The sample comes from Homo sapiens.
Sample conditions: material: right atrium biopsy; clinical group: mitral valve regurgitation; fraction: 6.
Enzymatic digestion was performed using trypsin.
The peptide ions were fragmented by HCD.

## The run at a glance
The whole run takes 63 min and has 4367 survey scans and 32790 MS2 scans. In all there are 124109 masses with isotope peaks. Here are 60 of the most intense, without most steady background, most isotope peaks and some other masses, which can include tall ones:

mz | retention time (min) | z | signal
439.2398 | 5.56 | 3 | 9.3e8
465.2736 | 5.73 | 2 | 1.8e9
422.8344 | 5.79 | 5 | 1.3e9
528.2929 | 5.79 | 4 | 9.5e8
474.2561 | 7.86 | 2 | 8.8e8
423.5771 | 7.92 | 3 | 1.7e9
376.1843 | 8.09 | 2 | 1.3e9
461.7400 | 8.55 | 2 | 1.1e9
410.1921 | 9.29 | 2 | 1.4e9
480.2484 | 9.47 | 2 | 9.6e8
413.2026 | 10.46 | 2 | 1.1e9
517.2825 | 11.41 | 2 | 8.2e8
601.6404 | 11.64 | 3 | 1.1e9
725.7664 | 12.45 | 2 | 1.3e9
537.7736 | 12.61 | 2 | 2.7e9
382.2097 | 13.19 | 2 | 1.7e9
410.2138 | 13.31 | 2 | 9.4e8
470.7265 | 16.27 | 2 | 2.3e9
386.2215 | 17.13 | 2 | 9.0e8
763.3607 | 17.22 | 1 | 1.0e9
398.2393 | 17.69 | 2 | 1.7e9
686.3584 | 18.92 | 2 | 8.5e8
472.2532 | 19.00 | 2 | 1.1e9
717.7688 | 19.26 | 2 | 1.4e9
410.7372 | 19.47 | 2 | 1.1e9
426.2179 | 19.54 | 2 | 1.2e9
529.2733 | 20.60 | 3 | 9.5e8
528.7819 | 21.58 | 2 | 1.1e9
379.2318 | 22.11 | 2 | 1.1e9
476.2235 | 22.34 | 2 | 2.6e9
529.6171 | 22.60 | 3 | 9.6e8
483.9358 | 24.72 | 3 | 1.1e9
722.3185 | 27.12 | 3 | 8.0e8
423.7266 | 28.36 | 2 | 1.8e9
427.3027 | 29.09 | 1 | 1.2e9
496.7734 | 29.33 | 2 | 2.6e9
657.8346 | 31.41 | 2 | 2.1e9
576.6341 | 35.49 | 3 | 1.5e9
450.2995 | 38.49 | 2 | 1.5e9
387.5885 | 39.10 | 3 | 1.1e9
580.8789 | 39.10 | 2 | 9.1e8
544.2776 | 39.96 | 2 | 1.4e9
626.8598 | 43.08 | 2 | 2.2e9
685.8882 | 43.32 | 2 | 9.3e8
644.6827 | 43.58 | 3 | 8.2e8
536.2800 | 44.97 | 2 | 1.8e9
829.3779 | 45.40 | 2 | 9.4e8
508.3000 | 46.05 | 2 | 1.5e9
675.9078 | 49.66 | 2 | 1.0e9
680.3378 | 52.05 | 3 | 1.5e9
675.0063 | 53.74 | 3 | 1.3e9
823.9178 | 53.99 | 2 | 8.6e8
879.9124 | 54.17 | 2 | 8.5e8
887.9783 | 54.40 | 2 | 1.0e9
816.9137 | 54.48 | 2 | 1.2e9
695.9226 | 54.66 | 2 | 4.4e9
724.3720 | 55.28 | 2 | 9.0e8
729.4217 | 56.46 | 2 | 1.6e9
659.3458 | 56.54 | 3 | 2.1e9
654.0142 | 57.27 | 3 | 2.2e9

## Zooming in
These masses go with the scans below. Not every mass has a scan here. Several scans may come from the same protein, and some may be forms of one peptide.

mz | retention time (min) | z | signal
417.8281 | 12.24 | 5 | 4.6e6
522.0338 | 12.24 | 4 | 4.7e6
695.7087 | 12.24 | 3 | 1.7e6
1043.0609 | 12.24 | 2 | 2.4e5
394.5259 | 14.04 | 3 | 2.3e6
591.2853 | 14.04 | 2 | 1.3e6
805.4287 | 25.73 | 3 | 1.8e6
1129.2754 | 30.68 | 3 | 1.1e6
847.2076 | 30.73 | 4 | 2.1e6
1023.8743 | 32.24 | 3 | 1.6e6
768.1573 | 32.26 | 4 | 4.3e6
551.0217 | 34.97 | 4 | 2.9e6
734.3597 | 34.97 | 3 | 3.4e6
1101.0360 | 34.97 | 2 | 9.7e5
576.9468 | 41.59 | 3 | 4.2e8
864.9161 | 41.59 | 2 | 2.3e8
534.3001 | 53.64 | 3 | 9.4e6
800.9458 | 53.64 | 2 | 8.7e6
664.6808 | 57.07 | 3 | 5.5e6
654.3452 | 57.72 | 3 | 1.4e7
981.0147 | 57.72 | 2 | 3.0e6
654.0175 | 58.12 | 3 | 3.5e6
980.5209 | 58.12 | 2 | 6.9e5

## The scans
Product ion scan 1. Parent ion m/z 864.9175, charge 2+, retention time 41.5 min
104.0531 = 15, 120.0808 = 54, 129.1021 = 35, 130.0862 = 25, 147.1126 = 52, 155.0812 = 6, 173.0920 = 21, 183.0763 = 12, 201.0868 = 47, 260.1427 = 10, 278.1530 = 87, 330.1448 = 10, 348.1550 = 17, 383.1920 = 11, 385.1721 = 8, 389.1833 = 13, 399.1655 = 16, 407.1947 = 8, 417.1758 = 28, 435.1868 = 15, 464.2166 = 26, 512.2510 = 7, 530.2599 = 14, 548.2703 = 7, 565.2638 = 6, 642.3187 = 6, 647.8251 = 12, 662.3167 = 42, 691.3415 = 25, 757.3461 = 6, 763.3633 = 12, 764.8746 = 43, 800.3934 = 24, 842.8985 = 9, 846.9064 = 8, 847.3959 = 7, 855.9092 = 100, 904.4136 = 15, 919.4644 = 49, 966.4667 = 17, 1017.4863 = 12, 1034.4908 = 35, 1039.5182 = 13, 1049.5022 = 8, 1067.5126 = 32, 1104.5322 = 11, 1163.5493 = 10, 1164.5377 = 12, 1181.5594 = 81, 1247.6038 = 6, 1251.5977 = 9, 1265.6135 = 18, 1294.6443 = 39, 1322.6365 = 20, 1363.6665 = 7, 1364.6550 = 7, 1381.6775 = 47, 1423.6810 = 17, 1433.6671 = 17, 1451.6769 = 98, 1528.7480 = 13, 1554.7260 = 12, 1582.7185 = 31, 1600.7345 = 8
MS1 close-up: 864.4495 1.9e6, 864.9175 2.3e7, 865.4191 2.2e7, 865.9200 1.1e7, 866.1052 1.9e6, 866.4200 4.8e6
Fragment matches: y1+ = 147.11 | y2+ = 278.15 | y3+ = 407.19 | y4+ = 464.22 | y5+ = 565.26 | y6+ = 662.32 | y7+ = 763.36 | y8+ = 919.46 | y9+ = 1034.49 | y10+ = 1181.56 | y11+ = 1294.64 | y11++ = 647.83 | y12+ = 1381.68 | y12++ = 691.34 | y13+ = 1528.75 | y13++ = 764.87 | y14++ = 800.39 | b2+ = 201.09 | b3+ = 348.16 | b4+ = 435.19 | b5+ = 548.27 | b8+ = 966.47 | b9+ = 1067.51 | b11+ = 1265.61 | b12+ = 1322.64 | b13+ = 1451.68 | b14+ = 1582.72 | y1-H2O+ = 129.10 | y1-NH3+ = 130.09 | y2-H2O+ = 260.14 | y3-H2O+ = 389.18 | y10-H2O+ = 1163.55 | y10-NH3+ = 1164.54 | y12-H2O+ = 1363.67 | y12-NH3+ = 1364.66 | b2-H2O+ = 183.08 | b3-H2O+ = 330.14 | b4-H2O+ = 417.18 | b5-H2O+ = 530.26 | b9-H2O+ = 1049.50 | b11-H2O+ = 1247.60 | b13-H2O+ = 1433.67 | a2+ = 173.09 | a9+ = 1039.52 | a13+ = 1423.68 | a14+ = 1554.73 | p-H2O++ = 855.91 | int. PTGE = 385.17 | imm. M = 104.05 | imm. F = 120.08
Possible sequences:
  EAFSLFDRTPTGEMK (99%)

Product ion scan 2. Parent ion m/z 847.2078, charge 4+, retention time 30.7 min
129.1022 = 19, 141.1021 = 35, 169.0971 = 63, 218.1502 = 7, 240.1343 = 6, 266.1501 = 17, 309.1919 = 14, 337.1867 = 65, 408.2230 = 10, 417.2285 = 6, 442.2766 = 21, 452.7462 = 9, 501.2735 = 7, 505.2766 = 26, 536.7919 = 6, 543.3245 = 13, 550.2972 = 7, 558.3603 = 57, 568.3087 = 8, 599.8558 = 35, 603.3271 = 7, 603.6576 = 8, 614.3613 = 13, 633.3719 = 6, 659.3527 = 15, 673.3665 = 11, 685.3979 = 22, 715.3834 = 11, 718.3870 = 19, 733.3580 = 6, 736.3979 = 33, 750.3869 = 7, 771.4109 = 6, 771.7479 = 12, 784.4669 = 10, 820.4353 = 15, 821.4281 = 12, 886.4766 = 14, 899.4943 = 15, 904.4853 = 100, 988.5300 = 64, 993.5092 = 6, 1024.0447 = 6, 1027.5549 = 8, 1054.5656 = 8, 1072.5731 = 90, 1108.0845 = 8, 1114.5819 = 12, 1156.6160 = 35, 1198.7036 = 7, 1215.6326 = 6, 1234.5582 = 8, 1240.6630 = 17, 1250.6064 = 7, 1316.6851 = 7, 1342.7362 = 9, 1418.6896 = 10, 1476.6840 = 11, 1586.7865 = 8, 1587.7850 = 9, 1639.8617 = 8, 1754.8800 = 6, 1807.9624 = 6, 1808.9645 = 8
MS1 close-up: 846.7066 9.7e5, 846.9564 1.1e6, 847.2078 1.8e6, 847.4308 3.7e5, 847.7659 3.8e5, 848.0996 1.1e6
Fragment matches: y5+ = 558.36 | y12+ = 1342.74 | y15+ = 1639.86 | y15++ = 820.44 | y17+ = 1807.96 | y17+++ = 603.33 | y19+++ = 659.35 | y20++ = 1024.04 | y21+++ = 715.38 | y22++ = 1108.08 | y23++ = 1156.62 | y23+++ = 771.41 | b6+ = 568.31 | b8+ = 736.40 | b9++ = 417.23 | b10+ = 904.49 | b10++ = 452.75 | b11++ = 501.27 | b12+ = 1072.57 | b12++ = 536.79 | b14+ = 1240.66 | y1-H2O+ = 129.10 | b5-H2O++ = 240.13 | b6-H2O+ = 550.30 | b8-H2O+ = 718.39 | b9-H2O++ = 408.22 | b10-H2O+ = 886.48 | b12-H2O+ = 1054.57 | int. PA-CO = 141.10 | int. PA = 169.10 | int. PAP = 266.15 | int. PAPA = 337.19 | int. PAPAPA = 505.28 | y17+++ M+1 = 603.66 | y23+++ M+1 = 771.75 | y17+ M+1 = 1808.96
Possible sequences:
  EAAKPAPAPAPAPAPAPAPAPEAPKEPAFDPKSVK with an M+2 precursor (90%)

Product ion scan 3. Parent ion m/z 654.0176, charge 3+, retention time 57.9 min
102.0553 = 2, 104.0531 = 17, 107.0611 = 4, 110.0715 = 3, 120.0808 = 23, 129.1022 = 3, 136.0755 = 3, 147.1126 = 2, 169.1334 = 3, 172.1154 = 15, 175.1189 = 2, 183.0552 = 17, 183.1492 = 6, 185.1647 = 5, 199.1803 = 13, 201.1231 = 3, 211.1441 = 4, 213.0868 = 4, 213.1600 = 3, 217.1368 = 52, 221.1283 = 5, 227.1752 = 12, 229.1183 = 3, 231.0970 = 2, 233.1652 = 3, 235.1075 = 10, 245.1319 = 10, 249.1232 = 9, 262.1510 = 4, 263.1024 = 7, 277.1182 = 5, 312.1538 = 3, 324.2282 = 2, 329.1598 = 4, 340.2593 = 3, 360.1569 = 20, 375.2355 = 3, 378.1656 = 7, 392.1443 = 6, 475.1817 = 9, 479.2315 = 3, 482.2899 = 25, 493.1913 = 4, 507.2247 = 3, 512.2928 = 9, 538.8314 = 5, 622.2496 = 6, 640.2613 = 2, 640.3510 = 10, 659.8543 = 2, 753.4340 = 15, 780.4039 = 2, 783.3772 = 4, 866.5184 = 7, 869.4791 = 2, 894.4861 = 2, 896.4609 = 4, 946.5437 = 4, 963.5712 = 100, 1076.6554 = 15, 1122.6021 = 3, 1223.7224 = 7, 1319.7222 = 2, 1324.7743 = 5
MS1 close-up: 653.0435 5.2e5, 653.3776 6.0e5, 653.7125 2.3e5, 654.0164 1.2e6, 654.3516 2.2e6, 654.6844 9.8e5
Fragment matches: y1+ = 175.12 | y2+ = 262.15 | y3+ = 375.24 | y4+ = 512.29 | y5+ = 640.35 | y6+ = 753.43 | y7+ = 866.52 | y8+ = 963.57 | y8++ = 482.29 | y9+ = 1076.66 | y9++ = 538.83 | y10+ = 1223.72 | y11+ = 1324.77 | b2+ = 245.13 | b3+ = 360.16 | b4+ = 507.22 | y8-NH3+ = 946.54 | a2+ = 217.14 | a4+ = 479.23 | int. LP-CO = 183.15 | int. IL-CO = 199.18 | int. IS = 201.12 | int. LP = 211.14 | int. ET-H2O = 213.09 | int. TF-CO = 221.13 | int. IL = 227.18 | int. LD = 229.12 | int. ET = 231.10 | int. DF-CO = 235.11 | int. TF = 249.12 | int. DF = 263.10 | int. FE = 277.12 | int. LPI = 324.23 | int. FET = 378.17 | int. DFE = 392.14 | int. DFET = 493.19 | imm. E = 102.06 | imm. M = 104.05 | imm. H = 110.07 | imm. F = 120.08
Possible sequences:
  MLDFETFLPILQHISR (99%)

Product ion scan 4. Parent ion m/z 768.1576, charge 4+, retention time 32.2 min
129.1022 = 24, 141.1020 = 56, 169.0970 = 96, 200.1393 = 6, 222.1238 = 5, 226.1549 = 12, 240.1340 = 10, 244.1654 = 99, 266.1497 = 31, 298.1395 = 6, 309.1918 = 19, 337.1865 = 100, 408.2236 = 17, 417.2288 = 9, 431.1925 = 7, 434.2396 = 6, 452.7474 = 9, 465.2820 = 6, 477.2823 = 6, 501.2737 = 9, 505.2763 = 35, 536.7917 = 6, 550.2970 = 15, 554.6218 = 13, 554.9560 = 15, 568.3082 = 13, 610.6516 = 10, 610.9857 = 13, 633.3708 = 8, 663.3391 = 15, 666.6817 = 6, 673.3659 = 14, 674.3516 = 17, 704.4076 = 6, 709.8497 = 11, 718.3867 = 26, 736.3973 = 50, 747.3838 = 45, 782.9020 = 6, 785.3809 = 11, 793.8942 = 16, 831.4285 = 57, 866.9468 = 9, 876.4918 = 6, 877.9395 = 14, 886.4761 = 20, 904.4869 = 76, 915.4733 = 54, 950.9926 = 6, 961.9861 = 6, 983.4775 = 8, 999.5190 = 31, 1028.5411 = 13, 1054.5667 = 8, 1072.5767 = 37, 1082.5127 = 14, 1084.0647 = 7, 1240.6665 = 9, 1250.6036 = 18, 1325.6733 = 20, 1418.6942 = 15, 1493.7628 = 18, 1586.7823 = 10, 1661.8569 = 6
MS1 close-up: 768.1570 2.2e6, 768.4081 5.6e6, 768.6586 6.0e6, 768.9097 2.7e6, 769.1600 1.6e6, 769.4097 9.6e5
Fragment matches: y2+ = 244.17 | y6+ = 674.35 | y9+ = 1028.54 | y10++ = 550.30 | y12+ = 1325.67 | y12++ = 663.34 | y14+ = 1493.76 | y14++ = 747.38 | y15++ = 782.90 | y16+ = 1661.86 | y16++ = 831.43 | y16+++ = 554.62 | y17++ = 866.95 | y18++ = 915.47 | y18+++ = 610.65 | y19++ = 950.99 | y20++ = 999.52 | y20+++ = 666.68 | b6+ = 568.31 | b8+ = 736.40 | b9++ = 417.23 | b10+ = 904.49 | b10++ = 452.75 | b11++ = 501.27 | b12+ = 1072.58 | b12++ = 536.79 | b14+ = 1240.67 | y1-H2O+ = 129.10 | y2-H2O+ = 226.15 | y7-H2O+ = 785.38 | b5-H2O++ = 240.13 | b8-H2O+ = 718.39 | b9-H2O++ = 408.22 | b10-H2O+ = 886.48 | b12-H2O+ = 1054.57 | a10+ = 876.49 | int. PA-CO = 141.10 | int. PA = 169.10 | int. AK = 200.14 | int. PAP = 266.15 | int. APE = 298.14 | int. PAPA = 337.19 | int. PAFD = 431.19 | int. PAPAP = 434.24 | int. PAPAPA = 505.28 | y16+++ M+1 = 554.96 | y18+++ M+1 = 610.99
Possible sequences:
  EAAKPAPAPAPAPAPAPAPAPEAPKEPAFDPK (99%)

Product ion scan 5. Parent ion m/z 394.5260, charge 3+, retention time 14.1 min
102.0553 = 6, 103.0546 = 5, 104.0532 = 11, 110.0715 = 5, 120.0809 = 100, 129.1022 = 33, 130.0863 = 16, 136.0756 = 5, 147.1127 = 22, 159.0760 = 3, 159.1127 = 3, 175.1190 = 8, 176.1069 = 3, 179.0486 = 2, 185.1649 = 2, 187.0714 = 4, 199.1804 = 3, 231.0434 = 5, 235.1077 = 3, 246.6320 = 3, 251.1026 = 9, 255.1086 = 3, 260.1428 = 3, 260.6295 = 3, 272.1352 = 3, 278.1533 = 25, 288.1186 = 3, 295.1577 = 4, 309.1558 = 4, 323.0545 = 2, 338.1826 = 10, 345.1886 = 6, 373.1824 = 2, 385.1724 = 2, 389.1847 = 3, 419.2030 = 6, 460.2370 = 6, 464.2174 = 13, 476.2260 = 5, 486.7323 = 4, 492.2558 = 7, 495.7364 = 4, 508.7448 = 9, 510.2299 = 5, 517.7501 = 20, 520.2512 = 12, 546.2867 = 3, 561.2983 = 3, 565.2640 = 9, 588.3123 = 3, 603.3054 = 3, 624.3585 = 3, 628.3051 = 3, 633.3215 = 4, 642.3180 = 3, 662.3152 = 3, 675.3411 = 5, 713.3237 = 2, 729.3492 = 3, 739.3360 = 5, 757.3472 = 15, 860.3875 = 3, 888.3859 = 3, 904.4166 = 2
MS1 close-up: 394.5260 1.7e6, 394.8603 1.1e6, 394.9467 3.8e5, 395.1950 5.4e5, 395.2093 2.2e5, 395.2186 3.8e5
Compared with scan 1, this peptide measures about 547.26 Da lighter. Recurring here: scan 1's y1+, y2+, y4+, y5+ and y6+. Shifted by that mass: scan 1's b8+ to 419.20 (b3+ here), b9+ to 520.25 (b4+ here), b13+ to 904.42 (b8+ here).
Fragment matches: y1+ = 147.11 | y2+ = 278.15 | y4+ = 464.22 | y5+ = 565.26 | y6+ = 662.32 | y8++ = 460.24 | y9++ = 517.75 | b3+ = 419.20 | b4+ = 520.25 | b4++ = 260.63 | b5++ = 309.16 | b8+ = 904.42 | y1-H2O+ = 129.10 | y1-NH3+ = 130.09 | y2-H2O+ = 260.14 | y3-H2O+ = 389.18 | y7-H2O++ = 373.18 | y9-H2O++ = 508.74 | a2+ = 235.11 | a4+ = 492.26 | int. TG = 159.08 | int. GE = 187.07 | int. DR = 272.14 | int. TGE = 288.12 | int. PTGE = 385.17 | imm. E = 102.06 | imm. M = 104.05 | imm. F = 120.08
Possible sequences:
  FDRTPTGEMK (99%)

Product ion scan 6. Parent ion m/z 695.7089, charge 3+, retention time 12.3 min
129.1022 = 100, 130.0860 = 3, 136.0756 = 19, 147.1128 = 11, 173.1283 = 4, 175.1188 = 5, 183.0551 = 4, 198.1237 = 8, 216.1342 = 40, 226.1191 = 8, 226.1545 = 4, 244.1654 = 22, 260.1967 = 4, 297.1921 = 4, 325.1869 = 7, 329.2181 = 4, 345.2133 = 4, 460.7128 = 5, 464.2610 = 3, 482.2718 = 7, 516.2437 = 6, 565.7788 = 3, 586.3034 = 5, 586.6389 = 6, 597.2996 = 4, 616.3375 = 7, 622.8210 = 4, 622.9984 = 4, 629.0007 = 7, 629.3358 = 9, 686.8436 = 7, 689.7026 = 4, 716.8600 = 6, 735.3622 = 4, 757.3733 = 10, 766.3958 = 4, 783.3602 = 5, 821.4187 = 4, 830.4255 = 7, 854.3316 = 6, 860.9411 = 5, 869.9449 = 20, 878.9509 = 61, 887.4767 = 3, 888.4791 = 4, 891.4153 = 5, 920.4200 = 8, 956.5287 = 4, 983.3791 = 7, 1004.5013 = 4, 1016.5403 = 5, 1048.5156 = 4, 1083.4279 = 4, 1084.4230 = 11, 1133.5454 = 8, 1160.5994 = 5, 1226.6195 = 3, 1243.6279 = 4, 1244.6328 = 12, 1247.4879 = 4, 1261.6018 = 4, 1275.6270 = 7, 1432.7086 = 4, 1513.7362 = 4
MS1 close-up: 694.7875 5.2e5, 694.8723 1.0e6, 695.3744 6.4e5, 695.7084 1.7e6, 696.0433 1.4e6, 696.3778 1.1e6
Fragment matches: y1+ = 147.11 | y2+ = 244.17 | y3+ = 345.21 | y4+ = 482.27 | y5+ = 597.30 | y7+ = 783.36 | y8+ = 920.42 | y8++ = 460.71 | y9+ = 1048.52 | y11+ = 1244.63 | y11++ = 622.82 | y13+ = 1432.71 | y13++ = 716.86 | y14++ = 766.40 | y16++ = 830.43 | y17++ = 878.95 | y17+++ = 586.30 | y18+++ = 629.00 | b3+ = 329.22 | y1-H2O+ = 129.10 | y1-NH3+ = 130.09 | y2-H2O+ = 226.15 | y4-H2O+ = 464.26 | y9-NH3++ = 516.24 | y10-NH3++ = 565.78 | y11-H2O+ = 1226.62 | y16-H2O++ = 821.42 | y17-H2O++ = 869.94 | a2+ = 173.13 | p-H2O+++ = 689.70 | int. PGA = 226.12 | int. PGAV = 325.19 | y17+++ M+1 = 586.64 | y18+++ M+1 = 629.34
Possible sequences:
  ISKPGAVSTPVKHADDHTPK (99%)

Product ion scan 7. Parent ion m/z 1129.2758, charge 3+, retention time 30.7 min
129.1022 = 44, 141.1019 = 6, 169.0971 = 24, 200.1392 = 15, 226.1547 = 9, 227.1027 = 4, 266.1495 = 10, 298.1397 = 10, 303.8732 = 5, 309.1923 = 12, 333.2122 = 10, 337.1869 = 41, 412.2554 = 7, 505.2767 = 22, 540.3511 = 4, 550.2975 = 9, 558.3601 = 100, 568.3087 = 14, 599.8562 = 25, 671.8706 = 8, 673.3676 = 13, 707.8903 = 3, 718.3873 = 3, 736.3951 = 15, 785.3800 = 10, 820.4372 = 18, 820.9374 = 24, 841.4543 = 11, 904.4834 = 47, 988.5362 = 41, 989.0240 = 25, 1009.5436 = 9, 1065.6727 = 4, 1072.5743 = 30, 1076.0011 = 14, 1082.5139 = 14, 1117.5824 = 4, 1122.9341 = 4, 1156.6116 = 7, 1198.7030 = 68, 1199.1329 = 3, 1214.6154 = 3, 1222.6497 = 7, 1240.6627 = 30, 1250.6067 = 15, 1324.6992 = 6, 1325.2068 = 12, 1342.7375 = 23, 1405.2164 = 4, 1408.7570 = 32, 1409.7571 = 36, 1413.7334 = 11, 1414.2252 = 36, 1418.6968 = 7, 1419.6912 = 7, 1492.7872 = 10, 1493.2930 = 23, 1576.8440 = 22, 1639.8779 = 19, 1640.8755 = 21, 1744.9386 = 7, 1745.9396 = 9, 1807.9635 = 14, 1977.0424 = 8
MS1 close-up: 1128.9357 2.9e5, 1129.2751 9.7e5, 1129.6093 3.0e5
Fragment matches: y3+ = 333.21 | y5+ = 558.36 | y9+ = 988.54 | y10+ = 1117.58 | y12+ = 1342.74 | y12++ = 671.87 | y15+ = 1639.88 | y15++ = 820.44 | y17+ = 1807.96 | y23++ = 1156.61 | y27++ = 1324.70 | y31++ = 1492.79 | b6+ = 568.31 | b8+ = 736.40 | b10+ = 904.48 | b12+ = 1072.57 | b14+ = 1240.66 | b16+ = 1408.76 | b18+ = 1576.84 | b20+ = 1744.94 | b30++ = 1413.73 | y1-H2O+ = 129.10 | y5-H2O+ = 540.35 | b6-H2O+ = 550.30 | b8-H2O+ = 718.39 | b14-H2O+ = 1222.65 | b30-NH3++ = 1405.22 | p-NH3+++ = 1122.93 | int. PA-CO = 141.10 | int. PA = 169.10 | int. AK = 200.14 | int. KP = 226.15 | int. PE = 227.10 | int. PAP = 266.15 | int. APE = 298.14 | int. PAPA = 337.19 | int. PKSV = 412.26 | int. PAPAPA = 505.28 | y15++ M+1 = 820.94 | y27++ M+1 = 1325.21 | b16+ M+1 = 1409.76 | b30++ M+1 = 1414.23 | y31++ M+1 = 1493.29 | y15+ M+1 = 1640.88 | b20+ M+1 = 1745.94
Possible sequences:
  EAAKPAPAPAPAPAPAPAPAPEAPKEPAFDPKSVK with an M+2 precursor (90%)

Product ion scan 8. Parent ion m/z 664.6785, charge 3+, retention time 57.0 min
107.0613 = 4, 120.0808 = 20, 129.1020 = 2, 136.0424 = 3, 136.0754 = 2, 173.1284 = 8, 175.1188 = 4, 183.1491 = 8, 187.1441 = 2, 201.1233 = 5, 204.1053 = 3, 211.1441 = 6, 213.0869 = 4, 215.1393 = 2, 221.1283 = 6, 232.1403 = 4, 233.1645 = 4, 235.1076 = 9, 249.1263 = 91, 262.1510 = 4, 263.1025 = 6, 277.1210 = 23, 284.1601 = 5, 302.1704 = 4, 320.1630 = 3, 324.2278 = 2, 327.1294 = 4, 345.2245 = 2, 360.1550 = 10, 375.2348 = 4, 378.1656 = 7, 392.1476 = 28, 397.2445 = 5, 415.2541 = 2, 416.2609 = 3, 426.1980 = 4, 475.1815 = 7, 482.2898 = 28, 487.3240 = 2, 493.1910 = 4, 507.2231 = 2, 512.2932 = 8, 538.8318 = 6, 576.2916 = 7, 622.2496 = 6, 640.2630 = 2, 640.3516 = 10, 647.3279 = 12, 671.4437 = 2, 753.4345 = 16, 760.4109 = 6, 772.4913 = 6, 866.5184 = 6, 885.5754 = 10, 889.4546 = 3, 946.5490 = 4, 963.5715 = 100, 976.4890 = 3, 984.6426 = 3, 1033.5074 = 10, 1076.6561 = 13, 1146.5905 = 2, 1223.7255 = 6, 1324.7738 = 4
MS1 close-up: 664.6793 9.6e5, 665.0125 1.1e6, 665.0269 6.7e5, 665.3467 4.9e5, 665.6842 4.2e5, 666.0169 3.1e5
Compared with scan 3, this peptide measures about 31.98 Da heavier. The peaks in common include that scan's y6+, y7+, y8+, y8++, y9+, y9++, y10+ and y11+. Moved by the same mass: scan 3's b2+ to 277.12, b3+ to 392.15.
Fragment matches: y1+ = 175.12 | y2+ = 262.15 | y3+ = 375.23 | y4+ = 512.29 | y5+ = 640.35 | y6+ = 753.43 | y7+ = 866.52 | y8+ = 963.57 | y8++ = 482.29 | y9+ = 1076.66 | y9++ = 538.83 | y10+ = 1223.73 | y11+ = 1324.77 | b2+ = 277.12 | b3+ = 392.15 | y8-NH3+ = 946.55 | a1+ = 136.04 | a2+ = 249.13 | int. IS-CO = 173.13 | int. LP-CO = 183.15 | int. IS = 201.12 | int. LP = 211.14 | int. DF-CO = 235.11 | int. DF = 263.10 | int. LPI = 324.23 | int. FET-H2O = 360.16 | int. FET = 378.17 | int. DFET = 493.19 | imm. F = 120.08
Possible sequences:
  M(diox)LDFETFLPILQHISR (90%)

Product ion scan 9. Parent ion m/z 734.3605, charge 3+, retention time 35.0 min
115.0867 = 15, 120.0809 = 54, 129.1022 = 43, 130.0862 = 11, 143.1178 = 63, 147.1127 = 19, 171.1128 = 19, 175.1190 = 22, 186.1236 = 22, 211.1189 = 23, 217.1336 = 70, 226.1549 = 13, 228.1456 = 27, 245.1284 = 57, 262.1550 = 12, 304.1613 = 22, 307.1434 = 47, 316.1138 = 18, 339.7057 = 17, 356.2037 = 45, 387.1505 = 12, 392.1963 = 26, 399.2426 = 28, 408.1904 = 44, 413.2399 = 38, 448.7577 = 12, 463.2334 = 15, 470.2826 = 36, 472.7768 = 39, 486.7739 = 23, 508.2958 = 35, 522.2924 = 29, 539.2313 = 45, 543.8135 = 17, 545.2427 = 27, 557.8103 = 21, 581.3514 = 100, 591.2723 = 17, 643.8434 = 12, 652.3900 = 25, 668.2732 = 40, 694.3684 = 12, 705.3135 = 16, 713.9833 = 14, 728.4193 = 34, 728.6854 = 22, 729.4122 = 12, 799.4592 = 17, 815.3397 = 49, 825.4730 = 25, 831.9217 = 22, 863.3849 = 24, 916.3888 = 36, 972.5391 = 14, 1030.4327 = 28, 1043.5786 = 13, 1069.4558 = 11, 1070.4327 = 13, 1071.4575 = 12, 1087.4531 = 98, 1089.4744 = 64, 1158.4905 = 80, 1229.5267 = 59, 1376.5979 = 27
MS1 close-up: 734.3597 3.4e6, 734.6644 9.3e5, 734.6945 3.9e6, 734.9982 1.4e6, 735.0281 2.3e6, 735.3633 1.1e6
Fragment matches: y1+ = 147.11 | y2+ = 307.14 | y3+ = 408.19 | y4+ = 539.23 | y5+ = 668.27 | y6+ = 815.34 | y7+ = 916.39 | y8+ = 1030.43 | y9+ = 1087.45 | y10+ = 1158.49 | y11+ = 1229.53 | y12+ = 1376.60 | b2+ = 228.15 | b3+ = 356.20 | b5+ = 581.35 | b6++ = 339.71 | b7+ = 825.47 | b7++ = 413.24 | b8+ = 972.54 | b8++ = 486.77 | b9+ = 1043.58 | b9++ = 522.29 | b10++ = 557.81 | b15++ = 831.92 | y1-H2O+ = 129.10 | y1-NH3+ = 130.09 | y9-NH3+ = 1070.43 | b2-NH3+ = 211.12 | p-NH3+++ = 728.69 | int. PF-CO = 217.13 | int. PK = 226.15 | int. PF = 245.13 | int. PFF = 392.20 | int. PFFA = 463.23 | imm. F = 120.08
Possible sequences:
  ARQPKPFFAAGNTFEMTC(cam)K (99%)

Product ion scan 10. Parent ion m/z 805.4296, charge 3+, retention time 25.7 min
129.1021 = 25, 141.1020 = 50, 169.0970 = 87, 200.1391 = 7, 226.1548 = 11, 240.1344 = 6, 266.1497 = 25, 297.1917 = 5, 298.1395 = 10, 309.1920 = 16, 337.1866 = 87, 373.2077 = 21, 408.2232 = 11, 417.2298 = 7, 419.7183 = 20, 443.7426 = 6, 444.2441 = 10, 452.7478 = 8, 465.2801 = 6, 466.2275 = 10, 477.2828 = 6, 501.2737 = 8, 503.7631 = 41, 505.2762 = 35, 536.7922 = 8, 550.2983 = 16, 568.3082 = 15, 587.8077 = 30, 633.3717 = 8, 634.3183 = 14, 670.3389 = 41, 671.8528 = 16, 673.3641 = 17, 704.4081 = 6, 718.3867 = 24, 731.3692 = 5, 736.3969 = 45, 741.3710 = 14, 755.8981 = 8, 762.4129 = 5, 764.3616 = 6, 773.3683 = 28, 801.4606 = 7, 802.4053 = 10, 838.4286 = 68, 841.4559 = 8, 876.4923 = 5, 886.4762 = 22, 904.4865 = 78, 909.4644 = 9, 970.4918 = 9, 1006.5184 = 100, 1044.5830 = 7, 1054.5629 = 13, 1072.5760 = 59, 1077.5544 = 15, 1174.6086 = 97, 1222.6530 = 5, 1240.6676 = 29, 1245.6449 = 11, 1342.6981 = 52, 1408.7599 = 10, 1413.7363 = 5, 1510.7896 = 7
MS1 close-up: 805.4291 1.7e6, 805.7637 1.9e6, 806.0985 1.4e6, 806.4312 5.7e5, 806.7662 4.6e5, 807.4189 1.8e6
Compared with scan 4, the neutral mass is about 655.33 Da lighter. Shared peaks include scan 4's b8+, b9++, b10+, b10++, b11++, b12+, b12++ and b14+. Shifted by that mass, divided by the ion's charge: that scan's y9+ to 373.21 (y3+ here), y12+ to 670.34 (y6+ here), y14+ to 838.43 (y8+ here), y14++ to 419.72 (y8++ here), y16+ to 1006.52 (y10+ here).
Fragment matches: y3+ = 373.21 | y4+ = 444.24 | y6+ = 670.34 | y7+ = 741.37 | y8+ = 838.43 | y8++ = 419.72 | y9+ = 909.46 | y10+ = 1006.52 | y10++ = 503.76 | y11+ = 1077.55 | y12+ = 1174.61 | y12++ = 587.81 | y13+ = 1245.64 | y14+ = 1342.70 | y14++ = 671.85 | y15+ = 1413.74 | y16+ = 1510.79 | y16++ = 755.90 | y25+++ = 762.41 | b6+ = 568.31 | b8+ = 736.40 | b9++ = 417.23 | b10+ = 904.49 | b10++ = 452.75 | b11++ = 501.27 | b12+ = 1072.58 | b12++ = 536.79 | b14+ = 1240.67 | b16+ = 1408.76 | b5-H2O++ = 240.13 | b6-H2O+ = 550.30 | b8-H2O+ = 718.39 | b9-H2O++ = 408.22 | b10-H2O+ = 886.48 | b10-H2O++ = 443.74 | b12-H2O+ = 1054.56 | b14-H2O+ = 1222.65 | a10+ = 876.49 | a12+ = 1044.58 | int. PA-CO = 141.10 | int. PA = 169.10 | int. AK = 200.14 | int. KP = 226.15 | int. PAP = 266.15 | int. AKP = 297.19 | int. APE = 298.14 | int. PAPA = 337.19 | int. PAPEA = 466.23 | int. PAPAPA = 505.28
Possible sequences:
  EAAKPAPAPAPAPAPAPAPAPEAPKE (99%)

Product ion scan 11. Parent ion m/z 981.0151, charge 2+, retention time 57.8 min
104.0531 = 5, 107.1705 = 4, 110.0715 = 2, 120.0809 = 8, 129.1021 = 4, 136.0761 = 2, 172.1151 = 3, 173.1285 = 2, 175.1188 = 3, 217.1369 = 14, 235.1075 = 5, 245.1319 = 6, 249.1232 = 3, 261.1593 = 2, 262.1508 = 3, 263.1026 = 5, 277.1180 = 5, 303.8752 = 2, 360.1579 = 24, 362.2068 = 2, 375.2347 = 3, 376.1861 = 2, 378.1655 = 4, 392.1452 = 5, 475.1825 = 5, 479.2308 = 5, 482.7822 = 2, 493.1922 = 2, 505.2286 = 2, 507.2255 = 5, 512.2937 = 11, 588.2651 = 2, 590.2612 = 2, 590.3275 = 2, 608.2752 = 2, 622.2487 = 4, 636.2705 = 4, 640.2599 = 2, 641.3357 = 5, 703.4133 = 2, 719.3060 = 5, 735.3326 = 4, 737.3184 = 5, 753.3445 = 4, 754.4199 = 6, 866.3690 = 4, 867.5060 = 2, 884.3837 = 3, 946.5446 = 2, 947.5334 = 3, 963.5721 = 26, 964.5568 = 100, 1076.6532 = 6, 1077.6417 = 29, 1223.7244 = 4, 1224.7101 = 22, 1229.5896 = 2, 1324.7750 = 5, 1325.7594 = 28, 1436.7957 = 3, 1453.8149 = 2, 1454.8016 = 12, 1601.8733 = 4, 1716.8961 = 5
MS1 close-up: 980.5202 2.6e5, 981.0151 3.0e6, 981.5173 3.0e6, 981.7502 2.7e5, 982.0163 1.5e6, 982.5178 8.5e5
Against scan 3, the neutral mass is about 0.98 Da heavier. Shared peaks include that scan's b2+, b3+, b4+, y1+, y2+, y3+ and y4+. Shifted by that mass, divided by the ion's charge: scan 3's y5+ to 641.34, y6+ to 754.42, y7+ to 867.51, y8+ to 964.56, y8++ to 482.78.
Fragment matches: y1+ = 175.12 | y2+ = 262.15 | y3+ = 375.23 | y4+ = 512.29 | y5+ = 641.34 | y6+ = 754.42 | y7+ = 867.51 | y8+ = 964.56 | y8++ = 482.78 | y9+ = 1077.64 | y10+ = 1224.71 | y11+ = 1325.76 | y12+ = 1454.80 | y13+ = 1601.87 | y14+ = 1716.90 | b2+ = 245.13 | b3+ = 360.16 | b4+ = 507.23 | b5+ = 636.27 | b6+ = 737.32 | b7+ = 884.38 | y8-H2O+ = 946.54 | y8-NH3+ = 947.53 | y12-H2O+ = 1436.80 | b6-H2O+ = 719.31 | b7-H2O+ = 866.37 | a2+ = 217.14 | a4+ = 479.23 | a5+ = 608.28 | int. DF-CO = 235.11 | int. TF = 249.12 | int. FL = 261.16 | int. DF = 263.10 | int. FE = 277.12 | int. TFL = 362.21 | int. LDF = 376.19 | int. FET = 378.17 | int. DFE = 392.15 | int. DFET = 493.19 | int. LDFE = 505.23 | int. PILQ(deam)H = 590.33 | int. PILQ(deam)HI = 703.41 | imm. M = 104.05 | imm. H = 110.07 | imm. F = 120.08
Possible sequences:
  MLDFETFLPILQ(deam)HISR (99%)

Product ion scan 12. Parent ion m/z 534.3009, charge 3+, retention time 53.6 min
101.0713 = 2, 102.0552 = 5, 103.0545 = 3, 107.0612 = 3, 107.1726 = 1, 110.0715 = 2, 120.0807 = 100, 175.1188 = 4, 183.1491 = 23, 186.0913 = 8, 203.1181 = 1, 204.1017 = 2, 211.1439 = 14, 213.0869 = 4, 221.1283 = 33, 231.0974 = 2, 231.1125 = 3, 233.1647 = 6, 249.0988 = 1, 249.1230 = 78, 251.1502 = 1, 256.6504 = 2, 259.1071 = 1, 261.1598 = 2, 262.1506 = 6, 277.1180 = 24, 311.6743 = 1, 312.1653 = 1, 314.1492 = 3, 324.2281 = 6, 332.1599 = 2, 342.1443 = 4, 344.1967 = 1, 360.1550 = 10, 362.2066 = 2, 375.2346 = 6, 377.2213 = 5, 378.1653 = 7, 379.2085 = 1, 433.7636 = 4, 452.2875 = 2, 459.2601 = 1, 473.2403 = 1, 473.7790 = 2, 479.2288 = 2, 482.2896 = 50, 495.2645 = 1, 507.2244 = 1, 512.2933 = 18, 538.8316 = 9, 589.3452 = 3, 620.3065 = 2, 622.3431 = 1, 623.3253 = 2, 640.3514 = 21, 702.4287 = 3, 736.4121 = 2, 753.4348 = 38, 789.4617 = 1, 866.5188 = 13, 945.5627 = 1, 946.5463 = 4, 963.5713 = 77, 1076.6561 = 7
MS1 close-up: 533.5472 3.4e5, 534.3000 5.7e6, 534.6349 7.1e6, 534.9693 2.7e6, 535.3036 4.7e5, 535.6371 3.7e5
Relative to scan 3, this peptide measures about 359.15 Da lighter. Shared peaks include scan 3's y4+, y5+, y6+, y7+, y8+, y8++, y9+ and y9++.
Fragment matches: y1+ = 175.12 | y2+ = 262.15 | y3+ = 375.23 | y4+ = 512.29 | y4++ = 256.65 | y5+ = 640.35 | y6+ = 753.43 | y6++ = 377.22 | y7+ = 866.52 | y7++ = 433.76 | y8+ = 963.57 | y8++ = 482.29 | y9+ = 1076.66 | y9++ = 538.83 | b2+ = 277.12 | b3+ = 378.17 | y4-NH3+ = 495.26 | y5-H2O+ = 622.34 | y5-NH3+ = 623.33 | y5-H2O++ = 311.67 | y5-NH3++ = 312.17 | y6-NH3+ = 736.41 | y8-H2O+ = 945.56 | y8-NH3+ = 946.55 | y8-NH3++ = 473.78 | b2-H2O+ = 259.11 | b3-H2O+ = 360.16 | b4-H2O+ = 507.22 | b5-H2O+ = 620.31 | a2+ = 249.12 | int. LP-CO = 183.15 | int. LP = 211.14 | int. ET-H2O = 213.09 | int. ET = 231.10 | int. FL-CO = 233.16 | int. HI = 251.15 | int. FL = 261.16 | int. LPI = 324.23 | int. TFL-H2O = 344.20 | int. TFL = 362.21 | int. LQH = 379.21 | int. PILQ = 452.29 | int. TFLP = 459.26 | int. PILQH = 589.35 | int. PILQHI = 702.43 | imm. Q = 101.07 | imm. E = 102.06 | imm. H = 110.07 | imm. F = 120.08
Possible sequences:
  FETFLPILQHISR (99%)

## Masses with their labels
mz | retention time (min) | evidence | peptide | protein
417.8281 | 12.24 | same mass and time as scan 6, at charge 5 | ISKPGAVSTPVKHADDHTPK | TJP1
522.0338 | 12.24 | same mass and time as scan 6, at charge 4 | ISKPGAVSTPVKHADDHTPK | TJP1
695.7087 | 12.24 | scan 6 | ISKPGAVSTPVKHADDHTPK | TJP1
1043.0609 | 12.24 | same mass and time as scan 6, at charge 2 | ISKPGAVSTPVKHADDHTPK | TJP1
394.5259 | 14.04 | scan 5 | FDRTPTGEMK | MYL4
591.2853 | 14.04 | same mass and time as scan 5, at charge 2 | FDRTPTGEMK | MYL4
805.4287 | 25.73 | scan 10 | EAAKPAPAPAPAPAPAPAPAPEAPKE | MYL4
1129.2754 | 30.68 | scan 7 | EAAKPAPAPAPAPAPAPAPAPEAPKEPAFDPKSVK with an M+2 precursor | MYL4
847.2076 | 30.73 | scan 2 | EAAKPAPAPAPAPAPAPAPAPEAPKEPAFDPKSVK with an M+2 precursor | MYL4
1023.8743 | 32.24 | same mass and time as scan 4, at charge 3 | EAAKPAPAPAPAPAPAPAPAPEAPKEPAFDPK | MYL4
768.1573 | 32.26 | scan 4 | EAAKPAPAPAPAPAPAPAPAPEAPKEPAFDPK | MYL4
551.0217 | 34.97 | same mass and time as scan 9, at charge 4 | ARQPKPFFAAGNTFEMTC(cam)K | PTGFRN
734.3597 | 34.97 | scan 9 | ARQPKPFFAAGNTFEMTC(cam)K | PTGFRN
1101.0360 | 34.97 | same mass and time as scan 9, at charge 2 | ARQPKPFFAAGNTFEMTC(cam)K | PTGFRN
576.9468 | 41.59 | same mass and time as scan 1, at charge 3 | EAFSLFDRTPTGEMK | MYL4
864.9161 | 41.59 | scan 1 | EAFSLFDRTPTGEMK | MYL4
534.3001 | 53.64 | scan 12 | FETFLPILQHISR | MYL4
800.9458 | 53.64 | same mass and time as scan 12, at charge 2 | FETFLPILQHISR | MYL4
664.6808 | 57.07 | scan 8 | M(diox)LDFETFLPILQHISR | MYL4
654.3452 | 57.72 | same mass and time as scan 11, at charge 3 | MLDFETFLPILQ(deam)HISR | MYL4
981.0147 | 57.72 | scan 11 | MLDFETFLPILQ(deam)HISR | MYL4
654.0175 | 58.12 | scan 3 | MLDFETFLPILQHISR | MYL4
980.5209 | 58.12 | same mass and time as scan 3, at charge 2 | MLDFETFLPILQHISR | MYL4

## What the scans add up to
- Scans 1, 2, 3, 4, 5, 7, 8, 10, 11 and 12: 7 peptides of Myosin light chain 4 (MYL4, P12829). These scans cover residues 11-45, 58-72 and 110-125 of its 197 residues.